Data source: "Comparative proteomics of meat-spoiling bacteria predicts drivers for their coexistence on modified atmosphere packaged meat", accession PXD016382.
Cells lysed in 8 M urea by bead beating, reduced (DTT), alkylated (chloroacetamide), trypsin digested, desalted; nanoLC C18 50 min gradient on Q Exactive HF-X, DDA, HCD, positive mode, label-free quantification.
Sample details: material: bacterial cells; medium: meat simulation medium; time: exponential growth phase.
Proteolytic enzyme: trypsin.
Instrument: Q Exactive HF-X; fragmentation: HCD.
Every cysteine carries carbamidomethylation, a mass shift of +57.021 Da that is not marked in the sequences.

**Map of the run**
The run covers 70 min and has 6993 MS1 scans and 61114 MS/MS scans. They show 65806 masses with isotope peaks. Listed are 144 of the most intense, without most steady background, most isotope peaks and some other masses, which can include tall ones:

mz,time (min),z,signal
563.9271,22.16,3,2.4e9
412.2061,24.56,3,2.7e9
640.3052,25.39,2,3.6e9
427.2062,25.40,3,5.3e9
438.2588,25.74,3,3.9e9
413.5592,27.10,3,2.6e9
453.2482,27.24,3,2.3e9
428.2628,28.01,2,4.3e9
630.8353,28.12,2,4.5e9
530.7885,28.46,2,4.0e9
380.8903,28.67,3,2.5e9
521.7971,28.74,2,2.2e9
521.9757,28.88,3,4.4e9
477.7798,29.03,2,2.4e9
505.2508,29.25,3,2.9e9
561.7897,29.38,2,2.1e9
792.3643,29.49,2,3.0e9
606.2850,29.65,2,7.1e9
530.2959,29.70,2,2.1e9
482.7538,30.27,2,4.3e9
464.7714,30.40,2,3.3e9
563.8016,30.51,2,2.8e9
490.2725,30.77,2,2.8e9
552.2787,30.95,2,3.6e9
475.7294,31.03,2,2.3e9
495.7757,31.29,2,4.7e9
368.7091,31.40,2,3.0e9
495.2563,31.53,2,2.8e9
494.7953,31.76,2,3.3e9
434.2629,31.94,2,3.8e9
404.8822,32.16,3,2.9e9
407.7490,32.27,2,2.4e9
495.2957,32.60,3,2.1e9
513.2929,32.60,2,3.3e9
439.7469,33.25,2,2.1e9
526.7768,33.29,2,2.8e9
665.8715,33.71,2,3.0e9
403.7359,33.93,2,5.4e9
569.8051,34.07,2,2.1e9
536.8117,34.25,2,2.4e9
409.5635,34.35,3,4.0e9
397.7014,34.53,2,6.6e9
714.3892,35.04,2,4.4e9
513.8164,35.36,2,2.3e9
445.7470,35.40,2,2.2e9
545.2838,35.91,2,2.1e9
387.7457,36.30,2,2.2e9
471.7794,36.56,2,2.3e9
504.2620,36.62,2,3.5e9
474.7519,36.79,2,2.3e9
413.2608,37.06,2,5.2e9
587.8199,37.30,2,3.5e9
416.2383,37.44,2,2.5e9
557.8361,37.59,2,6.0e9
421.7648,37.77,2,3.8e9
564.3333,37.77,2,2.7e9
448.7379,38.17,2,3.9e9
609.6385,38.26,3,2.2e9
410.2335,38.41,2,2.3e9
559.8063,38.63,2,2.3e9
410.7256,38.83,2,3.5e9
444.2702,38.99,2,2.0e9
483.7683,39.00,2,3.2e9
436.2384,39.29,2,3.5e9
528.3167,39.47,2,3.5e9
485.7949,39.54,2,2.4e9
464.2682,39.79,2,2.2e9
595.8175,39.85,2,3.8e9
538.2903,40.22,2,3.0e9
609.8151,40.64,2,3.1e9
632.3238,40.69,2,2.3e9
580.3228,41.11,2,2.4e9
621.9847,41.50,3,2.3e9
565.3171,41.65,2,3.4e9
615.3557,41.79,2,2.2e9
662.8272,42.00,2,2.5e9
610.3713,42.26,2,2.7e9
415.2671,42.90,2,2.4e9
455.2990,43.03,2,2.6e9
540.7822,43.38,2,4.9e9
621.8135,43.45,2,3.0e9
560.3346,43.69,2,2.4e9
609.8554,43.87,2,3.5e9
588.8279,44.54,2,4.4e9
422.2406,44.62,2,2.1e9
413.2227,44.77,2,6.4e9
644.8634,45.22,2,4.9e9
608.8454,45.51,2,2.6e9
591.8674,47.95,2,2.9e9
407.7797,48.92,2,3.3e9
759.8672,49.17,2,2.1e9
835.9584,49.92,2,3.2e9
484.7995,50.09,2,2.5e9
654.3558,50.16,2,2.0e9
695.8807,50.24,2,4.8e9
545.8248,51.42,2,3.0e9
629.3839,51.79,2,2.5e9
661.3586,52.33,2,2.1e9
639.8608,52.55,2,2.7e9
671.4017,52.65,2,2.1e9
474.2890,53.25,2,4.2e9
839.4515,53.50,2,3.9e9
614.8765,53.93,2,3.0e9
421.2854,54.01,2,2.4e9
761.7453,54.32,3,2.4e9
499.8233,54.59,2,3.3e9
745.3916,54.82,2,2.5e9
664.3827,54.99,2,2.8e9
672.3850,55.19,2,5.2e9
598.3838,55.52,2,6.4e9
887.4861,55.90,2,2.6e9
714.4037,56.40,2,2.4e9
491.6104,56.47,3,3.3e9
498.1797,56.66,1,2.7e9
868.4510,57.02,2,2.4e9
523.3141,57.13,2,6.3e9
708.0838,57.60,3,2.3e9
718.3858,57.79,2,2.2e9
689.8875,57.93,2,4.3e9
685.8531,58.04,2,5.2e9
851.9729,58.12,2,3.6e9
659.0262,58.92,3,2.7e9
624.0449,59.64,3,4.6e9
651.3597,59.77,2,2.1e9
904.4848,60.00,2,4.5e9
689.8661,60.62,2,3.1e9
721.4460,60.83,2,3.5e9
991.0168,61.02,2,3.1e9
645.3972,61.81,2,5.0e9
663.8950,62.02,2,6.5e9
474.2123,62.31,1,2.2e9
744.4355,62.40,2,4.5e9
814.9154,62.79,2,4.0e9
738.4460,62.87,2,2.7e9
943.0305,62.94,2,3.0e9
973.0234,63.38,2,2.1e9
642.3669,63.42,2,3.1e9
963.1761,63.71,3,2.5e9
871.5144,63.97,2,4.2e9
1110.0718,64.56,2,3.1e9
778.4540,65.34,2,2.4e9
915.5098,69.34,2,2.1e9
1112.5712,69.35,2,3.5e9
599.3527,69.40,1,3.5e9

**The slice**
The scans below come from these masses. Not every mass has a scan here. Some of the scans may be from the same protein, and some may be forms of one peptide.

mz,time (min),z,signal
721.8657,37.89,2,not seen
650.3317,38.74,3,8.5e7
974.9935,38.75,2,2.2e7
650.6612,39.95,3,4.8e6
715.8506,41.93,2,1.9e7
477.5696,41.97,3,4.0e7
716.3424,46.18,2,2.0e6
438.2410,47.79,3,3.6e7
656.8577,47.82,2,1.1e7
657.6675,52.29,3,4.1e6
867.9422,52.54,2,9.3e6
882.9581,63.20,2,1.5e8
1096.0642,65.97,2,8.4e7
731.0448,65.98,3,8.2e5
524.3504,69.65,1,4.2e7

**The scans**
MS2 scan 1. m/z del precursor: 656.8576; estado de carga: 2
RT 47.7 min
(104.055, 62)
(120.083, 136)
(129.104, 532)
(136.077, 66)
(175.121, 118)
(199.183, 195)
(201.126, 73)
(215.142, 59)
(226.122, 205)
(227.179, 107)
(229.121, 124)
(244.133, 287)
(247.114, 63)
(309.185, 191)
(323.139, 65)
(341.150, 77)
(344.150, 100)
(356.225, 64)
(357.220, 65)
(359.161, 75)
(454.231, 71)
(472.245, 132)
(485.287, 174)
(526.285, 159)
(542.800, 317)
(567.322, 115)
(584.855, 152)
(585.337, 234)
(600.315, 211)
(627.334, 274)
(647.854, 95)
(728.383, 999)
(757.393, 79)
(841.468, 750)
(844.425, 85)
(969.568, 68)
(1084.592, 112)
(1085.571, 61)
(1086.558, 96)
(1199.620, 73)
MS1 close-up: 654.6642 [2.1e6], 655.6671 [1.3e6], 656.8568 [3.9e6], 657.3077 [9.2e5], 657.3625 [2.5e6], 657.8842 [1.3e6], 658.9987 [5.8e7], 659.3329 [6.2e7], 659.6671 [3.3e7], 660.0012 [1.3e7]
Candidates, best first: {"IDDKLTTGFFR": "99%"}
Protein: 23S rRNA (Uracil(1939)-C(5))-methyltransferase RlmD (CKN69_01760, A0A7Z8D1E0)
Ions assigned:
y1	175.121
y4	526.285
y5	627.334
y6	728.383
y7	841.468
y8	969.568
y8^2	485.287
y9	1084.592
y9^2	542.800
y10	1199.620
y10^2	600.315
b2	229.121
b3	344.150
b4	472.245
b5	585.337
b4-H2O	454.231
b5-H2O	567.322
a2	201.126
p-H2O^2	647.854
int. LT	215.142
int. DK	244.133
int. DKL	357.220
int. DDK	359.161
imm F	120.083

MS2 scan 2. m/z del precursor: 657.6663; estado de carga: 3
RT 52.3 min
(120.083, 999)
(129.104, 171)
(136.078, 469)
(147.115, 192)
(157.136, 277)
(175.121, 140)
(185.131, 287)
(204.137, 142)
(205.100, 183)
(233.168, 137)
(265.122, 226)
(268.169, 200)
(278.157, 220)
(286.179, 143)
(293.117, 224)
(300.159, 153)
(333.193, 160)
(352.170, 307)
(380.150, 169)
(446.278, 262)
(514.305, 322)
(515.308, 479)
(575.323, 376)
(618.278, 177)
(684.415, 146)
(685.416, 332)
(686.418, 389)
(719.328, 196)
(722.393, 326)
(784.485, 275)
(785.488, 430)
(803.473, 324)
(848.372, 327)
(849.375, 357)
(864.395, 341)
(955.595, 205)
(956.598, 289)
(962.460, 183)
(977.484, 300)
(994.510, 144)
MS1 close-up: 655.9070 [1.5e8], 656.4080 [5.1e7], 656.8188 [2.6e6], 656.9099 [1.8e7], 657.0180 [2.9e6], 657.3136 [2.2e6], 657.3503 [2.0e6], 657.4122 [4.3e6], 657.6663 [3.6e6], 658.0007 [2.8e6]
Candidates, best first: {"DNYRDSLLGNTFEISAR": "90%"}
Protein: 23S rRNA (Uracil(1939)-C(5))-methyltransferase RlmD (CKN69_01760, A0A7Z8D1E0)
Ions assigned:
y1	175.121
y3	333.193
y4	446.278
y5	575.323
y6	722.393
y9	994.510
b7	864.395
b8	977.484
imm F	120.083
imm Y	136.078

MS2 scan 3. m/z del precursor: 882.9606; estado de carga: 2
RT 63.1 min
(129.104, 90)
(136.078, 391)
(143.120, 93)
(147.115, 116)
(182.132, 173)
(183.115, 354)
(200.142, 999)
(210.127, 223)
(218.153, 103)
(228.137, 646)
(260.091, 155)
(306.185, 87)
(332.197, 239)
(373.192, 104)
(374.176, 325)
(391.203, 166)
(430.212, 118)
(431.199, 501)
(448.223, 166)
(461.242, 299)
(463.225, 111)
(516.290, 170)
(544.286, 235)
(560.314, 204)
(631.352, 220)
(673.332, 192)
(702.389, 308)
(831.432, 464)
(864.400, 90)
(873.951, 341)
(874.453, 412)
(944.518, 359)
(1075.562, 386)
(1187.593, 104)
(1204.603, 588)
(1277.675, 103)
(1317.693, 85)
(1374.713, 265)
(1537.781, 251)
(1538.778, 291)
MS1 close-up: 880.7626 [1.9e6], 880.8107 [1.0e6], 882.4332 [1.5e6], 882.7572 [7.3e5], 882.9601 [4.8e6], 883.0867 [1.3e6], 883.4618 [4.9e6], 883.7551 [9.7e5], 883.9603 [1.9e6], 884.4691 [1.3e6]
Candidates, best first: {"QVYGIEMIEAAVENAK": "99%"}
Protein: 23S rRNA (Uracil(1939)-C(5))-methyltransferase RlmD (CKN69_01760, A0A7Z8D1E0)
Ions assigned:
y1	147.115
y2	218.153
y3	332.197
y4	461.242
y5	560.314
y6	631.352
y7	702.389
y8	831.432
y9	944.518
y10	1075.562
y11	1204.603
y12	1317.693
y13	1374.713
y14	1537.781
b2	228.137
b3	391.203
b4	448.223
y1-H2O	129.104
b2-H2O	210.127
b3-H2O	373.192
b3-NH3	374.176
b4-H2O	430.212
b4-NH3	431.199
b5-NH3	544.286
b6-NH3	673.332
b11-H2O	1187.593
a2	200.142
p-H2O^2	873.951
int. YGIE	463.225
imm Y	136.078
p-H2O^2 M+1	874.453
y14 M+1	1538.778

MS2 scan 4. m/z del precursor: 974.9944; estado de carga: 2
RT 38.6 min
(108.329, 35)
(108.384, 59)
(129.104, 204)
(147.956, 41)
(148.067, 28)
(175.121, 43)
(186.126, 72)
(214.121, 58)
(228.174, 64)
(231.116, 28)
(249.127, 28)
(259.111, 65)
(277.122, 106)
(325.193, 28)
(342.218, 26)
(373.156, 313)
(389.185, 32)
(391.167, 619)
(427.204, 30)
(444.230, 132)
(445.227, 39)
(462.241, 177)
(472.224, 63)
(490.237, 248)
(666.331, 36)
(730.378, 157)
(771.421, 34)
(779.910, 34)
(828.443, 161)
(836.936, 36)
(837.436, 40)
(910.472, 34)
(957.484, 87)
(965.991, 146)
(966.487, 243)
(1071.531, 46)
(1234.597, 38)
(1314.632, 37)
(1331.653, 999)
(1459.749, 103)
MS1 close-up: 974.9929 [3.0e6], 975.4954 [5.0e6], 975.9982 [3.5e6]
Candidates, best first: {"EFNVKPYNEGPNTGNLR": "99%"}
Protein: 23S rRNA (Uracil(1939)-C(5))-methyltransferase RlmD (CKN69_01760, A0A7Z8D1E0)
Ions assigned:
y1	175.121
y7	771.421
y8	828.443
y9	957.484
y10	1071.531
y11	1234.597
y12	1331.653
y12^2	666.331
y13	1459.749
y13^2	730.378
y14^2	779.910
y15^2	836.936
y16^2	910.472
b2	277.122
b3	391.167
b4	490.237
y12-NH3	1314.632
b2-H2O	259.111
b3-H2O	373.156
b4-H2O	472.224
a2	249.127
a4	462.241
p-H2O^2	965.991
p-NH3^2	966.487
int. NV-CO	186.126
int. NV	214.121
int. VK	228.174
int. NVK	342.218
y15^2 M+1	837.436

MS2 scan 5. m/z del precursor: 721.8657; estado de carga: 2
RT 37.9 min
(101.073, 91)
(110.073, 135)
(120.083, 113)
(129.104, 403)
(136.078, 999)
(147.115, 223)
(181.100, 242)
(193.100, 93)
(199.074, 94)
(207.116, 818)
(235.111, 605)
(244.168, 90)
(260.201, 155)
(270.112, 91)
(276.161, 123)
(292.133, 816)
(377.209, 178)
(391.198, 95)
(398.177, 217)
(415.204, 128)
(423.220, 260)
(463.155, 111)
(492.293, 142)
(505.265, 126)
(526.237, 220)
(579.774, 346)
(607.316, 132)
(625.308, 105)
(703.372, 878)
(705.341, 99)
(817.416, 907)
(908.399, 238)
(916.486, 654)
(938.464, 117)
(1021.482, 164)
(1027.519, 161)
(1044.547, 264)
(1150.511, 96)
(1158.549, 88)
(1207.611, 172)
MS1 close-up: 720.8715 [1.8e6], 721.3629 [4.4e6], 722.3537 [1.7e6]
Candidates, best first: {"SFYQVNPTQTEK at M+1": "99%"}
Protein: 23S rRNA (Uracil(1939)-C(5))-methyltransferase RlmD (CKN69_01760, A0A7Z8D1E0)
Ions assigned:
y1	147.115
y2	276.161
y3	377.209
y4	505.265
y6	703.372
y7	817.416
y8	916.486
y9	1044.547
y10	1207.611
b2	235.111
b3	398.177
b4	526.237
b5	625.308
y1-H2O	129.104
y9-NH3	1027.519
a2	207.116
int. YQ	292.133
imm Q	101.073
imm F	120.083
imm Y	136.078

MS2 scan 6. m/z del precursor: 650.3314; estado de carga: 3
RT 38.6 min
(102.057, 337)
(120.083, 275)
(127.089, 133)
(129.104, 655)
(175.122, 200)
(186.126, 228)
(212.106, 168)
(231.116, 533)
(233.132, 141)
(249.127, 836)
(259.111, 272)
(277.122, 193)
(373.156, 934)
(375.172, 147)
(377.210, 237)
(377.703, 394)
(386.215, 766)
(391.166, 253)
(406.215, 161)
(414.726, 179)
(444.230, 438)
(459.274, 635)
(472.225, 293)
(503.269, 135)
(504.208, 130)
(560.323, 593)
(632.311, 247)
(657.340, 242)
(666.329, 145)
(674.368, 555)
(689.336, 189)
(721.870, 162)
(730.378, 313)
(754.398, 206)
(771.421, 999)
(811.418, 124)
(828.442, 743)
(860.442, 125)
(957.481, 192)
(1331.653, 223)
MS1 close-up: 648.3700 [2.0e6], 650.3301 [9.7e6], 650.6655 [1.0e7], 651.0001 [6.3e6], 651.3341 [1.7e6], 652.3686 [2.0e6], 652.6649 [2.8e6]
Same neutral mass as scan 4, at another charge and at about the same time. The peaks in common include that scan's b3, y1, y7, y8, y9, y12, y12^2 and y13^2.
Candidates, best first: {"EFNVKPYNEGPNTGNLR": "99%"}
Protein: 23S rRNA (Uracil(1939)-C(5))-methyltransferase RlmD (CKN69_01760, A0A7Z8D1E0)
Ions assigned:
y1	175.122
y4	459.274
y5	560.323
y6	674.368
y7	771.421
y7^2	386.215
y8	828.442
y8^2	414.726
y9	957.481
y12	1331.653
y12^2	666.329
y13^2	730.378
b2	277.122
b3	391.166
y6-NH3	657.340
y7-NH3	754.398
y7-H2O^2	377.210
y7-NH3^2	377.703
y8-NH3	811.418
y8-NH3^2	406.215
y13-NH3^2	721.870
b2-H2O	259.111
b3-H2O	373.156
b4-H2O	472.225
b7-H2O	860.442
a1	102.057
a2	249.127
int. PN	212.106
int. PYN	375.172
int. KPYN	503.269
imm F	120.083

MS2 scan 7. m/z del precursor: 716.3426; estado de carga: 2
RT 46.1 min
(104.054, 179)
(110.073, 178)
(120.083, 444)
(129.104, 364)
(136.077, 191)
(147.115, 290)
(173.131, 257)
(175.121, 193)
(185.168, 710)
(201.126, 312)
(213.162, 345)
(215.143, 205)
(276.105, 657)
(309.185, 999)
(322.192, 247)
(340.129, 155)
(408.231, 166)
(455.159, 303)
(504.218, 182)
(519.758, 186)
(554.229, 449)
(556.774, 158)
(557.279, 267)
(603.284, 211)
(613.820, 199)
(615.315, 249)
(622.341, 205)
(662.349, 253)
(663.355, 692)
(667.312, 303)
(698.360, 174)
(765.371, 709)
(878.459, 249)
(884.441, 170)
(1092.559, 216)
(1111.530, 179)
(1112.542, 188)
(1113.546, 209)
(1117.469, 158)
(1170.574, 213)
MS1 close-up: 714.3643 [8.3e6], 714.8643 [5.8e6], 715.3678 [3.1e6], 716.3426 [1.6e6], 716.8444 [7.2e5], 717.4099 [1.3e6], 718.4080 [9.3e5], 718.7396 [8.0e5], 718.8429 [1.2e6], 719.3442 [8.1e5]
Candidates, best first: {"N(+0.98)SHDVIPMENFK": "95%"}
Protein: 23S rRNA (Uracil(1939)-C(5))-methyltransferase RlmD (CKN69_01760, A0A7Z8D1E0)
Ions assigned:
y1	147.115
y3	408.231
y6	765.371
y7	878.459
y9	1092.559
y10^2	615.315
b3	340.129
b4	455.159
b5	554.229
b6	667.312
y1-H2O	129.104
b9-NH3^2	504.218
imm M	104.054
imm H	110.073
imm F	120.083

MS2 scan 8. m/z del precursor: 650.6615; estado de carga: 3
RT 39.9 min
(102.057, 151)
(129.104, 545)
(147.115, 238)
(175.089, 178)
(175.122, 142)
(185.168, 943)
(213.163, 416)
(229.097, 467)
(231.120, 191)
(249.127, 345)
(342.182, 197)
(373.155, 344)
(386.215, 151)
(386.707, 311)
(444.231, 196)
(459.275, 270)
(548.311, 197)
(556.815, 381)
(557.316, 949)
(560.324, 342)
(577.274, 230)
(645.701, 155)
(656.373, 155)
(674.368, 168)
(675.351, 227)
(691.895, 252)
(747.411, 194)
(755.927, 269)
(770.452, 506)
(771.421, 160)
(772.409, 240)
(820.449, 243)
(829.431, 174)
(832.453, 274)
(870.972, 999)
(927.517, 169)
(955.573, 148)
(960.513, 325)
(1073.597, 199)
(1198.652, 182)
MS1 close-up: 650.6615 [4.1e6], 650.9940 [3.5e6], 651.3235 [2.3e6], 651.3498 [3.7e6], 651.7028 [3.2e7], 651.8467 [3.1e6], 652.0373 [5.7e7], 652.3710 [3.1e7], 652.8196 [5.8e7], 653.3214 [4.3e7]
Relative to scan 4, this peptide measures about 0.99 Da heavier. The peaks in common include scan 4's y1. Shifted by that mass: scan 4's y7 to 772.409, y8 to 829.431.
Candidates, best first: {"EFNVKPYNEGPN(+0.98)TGNLR": "80%"}
Protein: 23S rRNA (Uracil(1939)-C(5))-methyltransferase RlmD (CKN69_01760, A0A7Z8D1E0), if the peptide is right
Ions assigned:
y1	175.122
y4	459.275
y5	560.324
y6	675.351
y7	772.409
y7^2	386.707
y8	829.431
b3-H2O	373.155
a1	102.057
a2	249.127

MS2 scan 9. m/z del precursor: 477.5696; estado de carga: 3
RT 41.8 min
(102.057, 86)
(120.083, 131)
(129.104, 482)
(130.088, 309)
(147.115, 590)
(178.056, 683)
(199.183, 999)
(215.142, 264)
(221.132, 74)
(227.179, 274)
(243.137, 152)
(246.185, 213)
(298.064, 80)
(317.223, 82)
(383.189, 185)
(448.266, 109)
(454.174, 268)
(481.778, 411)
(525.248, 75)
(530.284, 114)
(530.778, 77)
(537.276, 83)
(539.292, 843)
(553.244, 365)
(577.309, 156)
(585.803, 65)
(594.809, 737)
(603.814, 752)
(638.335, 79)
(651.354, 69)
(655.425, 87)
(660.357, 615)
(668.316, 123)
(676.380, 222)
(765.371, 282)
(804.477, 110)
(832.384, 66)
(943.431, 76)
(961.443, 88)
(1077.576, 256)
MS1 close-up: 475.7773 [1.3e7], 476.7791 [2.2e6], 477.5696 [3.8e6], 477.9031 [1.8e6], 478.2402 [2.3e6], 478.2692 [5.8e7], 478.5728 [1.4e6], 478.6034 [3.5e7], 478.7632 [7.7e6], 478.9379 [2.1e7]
Relative to scan 7, this peptide measures about 0.98 Da lighter. Shared peaks include scan 7's y1 and y6. Shifted by that mass: scan 7's b4 to 454.174, b5 to 553.244.
Candidates, best first: {"NSHDVIPMENFK": "99%"}
Protein: 23S rRNA (Uracil(1939)-C(5))-methyltransferase RlmD (CKN69_01760, A0A7Z8D1E0)
Ions assigned:
y1	147.115
y4	537.276
y5	668.316
y6	765.371
y6^2	383.189
b4	454.174
b5	553.244
y1-H2O	129.104
y1-NH3	130.088
a5	525.248
imm E	102.057
imm F	120.083

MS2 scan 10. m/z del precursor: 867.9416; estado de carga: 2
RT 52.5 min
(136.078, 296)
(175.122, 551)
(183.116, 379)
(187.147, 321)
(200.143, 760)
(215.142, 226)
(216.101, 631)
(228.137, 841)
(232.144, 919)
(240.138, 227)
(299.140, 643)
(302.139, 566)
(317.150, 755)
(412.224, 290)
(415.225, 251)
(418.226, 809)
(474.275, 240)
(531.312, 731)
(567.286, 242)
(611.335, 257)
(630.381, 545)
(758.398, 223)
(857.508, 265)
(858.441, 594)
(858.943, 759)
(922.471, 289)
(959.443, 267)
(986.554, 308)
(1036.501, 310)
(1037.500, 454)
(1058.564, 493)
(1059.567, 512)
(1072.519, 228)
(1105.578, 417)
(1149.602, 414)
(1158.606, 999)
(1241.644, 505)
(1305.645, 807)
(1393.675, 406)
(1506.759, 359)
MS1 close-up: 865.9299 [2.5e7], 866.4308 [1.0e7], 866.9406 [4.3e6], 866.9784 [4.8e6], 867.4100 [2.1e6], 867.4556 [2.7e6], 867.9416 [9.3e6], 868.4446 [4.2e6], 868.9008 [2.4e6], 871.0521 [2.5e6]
Candidates, best first: {"TNTIM(+15.99)GDENIVLWGR": "99%"}
Protein: 23S rRNA (Uracil(1939)-C(5))-methyltransferase RlmD (CKN69_01760, A0A7Z8D1E0)
Ions assigned:
y1	175.122
y2	232.144
y3	418.226
y4	531.312
y5	630.381
y7	857.508
y8	986.554
y10	1158.606
y11	1305.645
b2	216.101
b3	317.150
y11-CH4SO	1241.644
b3-H2O	299.140
b4-H2O	412.224
int. TI-CO	187.147
int. NI-CO	200.143
int. TI	215.142
int. NI	228.137

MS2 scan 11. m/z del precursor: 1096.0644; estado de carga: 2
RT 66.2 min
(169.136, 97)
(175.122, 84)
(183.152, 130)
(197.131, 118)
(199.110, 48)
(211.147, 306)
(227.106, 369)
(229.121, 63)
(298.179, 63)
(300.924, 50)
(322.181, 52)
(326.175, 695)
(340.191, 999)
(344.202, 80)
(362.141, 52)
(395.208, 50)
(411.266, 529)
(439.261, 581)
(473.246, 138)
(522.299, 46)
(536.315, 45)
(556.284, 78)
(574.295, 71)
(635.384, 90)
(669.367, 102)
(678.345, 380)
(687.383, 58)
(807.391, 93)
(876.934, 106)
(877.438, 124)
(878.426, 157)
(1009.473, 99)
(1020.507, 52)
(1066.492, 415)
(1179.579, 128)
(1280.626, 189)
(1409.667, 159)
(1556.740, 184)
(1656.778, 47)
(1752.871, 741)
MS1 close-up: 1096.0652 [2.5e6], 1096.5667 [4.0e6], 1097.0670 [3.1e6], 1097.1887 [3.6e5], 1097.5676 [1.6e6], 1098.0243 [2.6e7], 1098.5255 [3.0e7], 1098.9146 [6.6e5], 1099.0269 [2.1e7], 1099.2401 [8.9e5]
Candidates, best first: {"LPEVPVFETIGMAEPWGYR": "99%"}
Protein: 23S rRNA (Uracil(1939)-C(5))-methyltransferase RlmD (CKN69_01760, A0A7Z8D1E0)
Ions assigned:
y1	175.122
y3	395.208
y5	678.345
y6	807.391
y7	878.426
y8	1009.473
y9	1066.492
y10	1179.579
y11	1280.626
y12	1409.667
y13	1556.740
y15	1752.871
y15^2	876.934
b2	211.147
b3	340.191
b4	439.261
b5	536.315
b6	635.384
b3-H2O	322.181
a2	183.152
a4	411.266
int. VP-CO	169.136
int. VP	197.131
int. PE-CO	199.110
int. PE	227.106
int. EV	229.121
int. PEV	326.175
int. PVF	344.202
int. PVFE	473.246
int. PEVPV	522.299
int. PVFET	574.295
int. PEVPVF	669.367
int. PVFETI	687.383
y15^2 M+1	877.438

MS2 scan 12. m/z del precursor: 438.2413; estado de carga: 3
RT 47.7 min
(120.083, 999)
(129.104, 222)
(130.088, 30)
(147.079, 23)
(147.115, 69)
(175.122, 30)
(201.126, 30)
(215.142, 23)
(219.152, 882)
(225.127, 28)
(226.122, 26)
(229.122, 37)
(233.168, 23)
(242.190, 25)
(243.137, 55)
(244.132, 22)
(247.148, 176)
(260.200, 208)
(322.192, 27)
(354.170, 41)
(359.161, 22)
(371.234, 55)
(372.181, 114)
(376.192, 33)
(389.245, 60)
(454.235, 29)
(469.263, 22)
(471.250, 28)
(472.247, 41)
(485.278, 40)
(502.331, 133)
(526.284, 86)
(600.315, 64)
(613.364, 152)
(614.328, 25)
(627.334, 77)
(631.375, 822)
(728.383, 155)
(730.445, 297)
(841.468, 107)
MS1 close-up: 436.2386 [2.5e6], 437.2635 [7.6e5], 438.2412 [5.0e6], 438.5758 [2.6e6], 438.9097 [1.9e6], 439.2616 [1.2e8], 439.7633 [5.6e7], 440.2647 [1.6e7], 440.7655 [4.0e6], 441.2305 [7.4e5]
Same neutral mass as scan 1, in a different charge state and at about the same time. The peaks in common include scan 1's b2, b4, y1, y4, y5, y6, y7 and y10^2.
Candidates, best first: {"IDDKLTTGFFR": "99%"}
Protein: 23S rRNA (Uracil(1939)-C(5))-methyltransferase RlmD (CKN69_01760, A0A7Z8D1E0)
Ions assigned:
y1	175.122
y2	322.192
y3	469.263
y4	526.284
y5	627.334
y6	728.383
y7	841.468
y10^2	600.315
b2	229.122
b4	472.247
b4-H2O	454.235
a2	201.126
int. DDK	359.161
imm F	120.083

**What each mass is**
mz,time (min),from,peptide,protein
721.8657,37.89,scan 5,SFYQVNPTQTEK at M+1,23S rRNA (Uracil(1939)-C(5))-methyltransferase RlmD (A0A7Z8D1E0)
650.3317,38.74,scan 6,EFNVKPYNEGPNTGNLR,23S rRNA (Uracil(1939)-C(5))-methyltransferase RlmD (A0A7Z8D1E0)
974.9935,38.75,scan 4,EFNVKPYNEGPNTGNLR,23S rRNA (Uracil(1939)-C(5))-methyltransferase RlmD (A0A7Z8D1E0)
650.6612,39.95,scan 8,EFNVKPYNEGPN(+0.98)TGNLR (uncertain),"23S rRNA (Uracil(1939)-C(5))-methyltransferase RlmD (A0A7Z8D1E0), if the peptide is right"
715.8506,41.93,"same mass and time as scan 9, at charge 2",NSHDVIPMENFK,23S rRNA (Uracil(1939)-C(5))-methyltransferase RlmD (A0A7Z8D1E0)
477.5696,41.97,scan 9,NSHDVIPMENFK,23S rRNA (Uracil(1939)-C(5))-methyltransferase RlmD (A0A7Z8D1E0)
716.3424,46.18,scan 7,N(+0.98)SHDVIPMENFK,23S rRNA (Uracil(1939)-C(5))-methyltransferase RlmD (A0A7Z8D1E0)
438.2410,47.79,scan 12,IDDKLTTGFFR,23S rRNA (Uracil(1939)-C(5))-methyltransferase RlmD (A0A7Z8D1E0)
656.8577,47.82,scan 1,IDDKLTTGFFR,23S rRNA (Uracil(1939)-C(5))-methyltransferase RlmD (A0A7Z8D1E0)
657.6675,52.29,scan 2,DNYRDSLLGNTFEISAR,23S rRNA (Uracil(1939)-C(5))-methyltransferase RlmD (A0A7Z8D1E0)
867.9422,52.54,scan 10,TNTIM(+15.99)GDENIVLWGR,23S rRNA (Uracil(1939)-C(5))-methyltransferase RlmD (A0A7Z8D1E0)
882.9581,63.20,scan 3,QVYGIEMIEAAVENAK,23S rRNA (Uracil(1939)-C(5))-methyltransferase RlmD (A0A7Z8D1E0)
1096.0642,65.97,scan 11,LPEVPVFETIGMAEPWGYR,23S rRNA (Uracil(1939)-C(5))-methyltransferase RlmD (A0A7Z8D1E0)
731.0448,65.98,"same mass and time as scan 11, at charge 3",LPEVPVFETIGMAEPWGYR,23S rRNA (Uracil(1939)-C(5))-methyltransferase RlmD (A0A7Z8D1E0)
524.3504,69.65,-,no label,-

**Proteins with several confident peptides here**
- Scans 1, 2, 3, 4, 5, 6, 7, 9, 10, 11 and 12: 8 peptides of 23S rRNA (Uracil(1939)-C(5))-methyltransferase RlmD (CKN69_01760, A0A7Z8D1E0). These scans cover residues 116-134, 144-154, 156-167, 186-202, 255-298 and 335-350 of its 458 residues. Scan 8 may belong here too.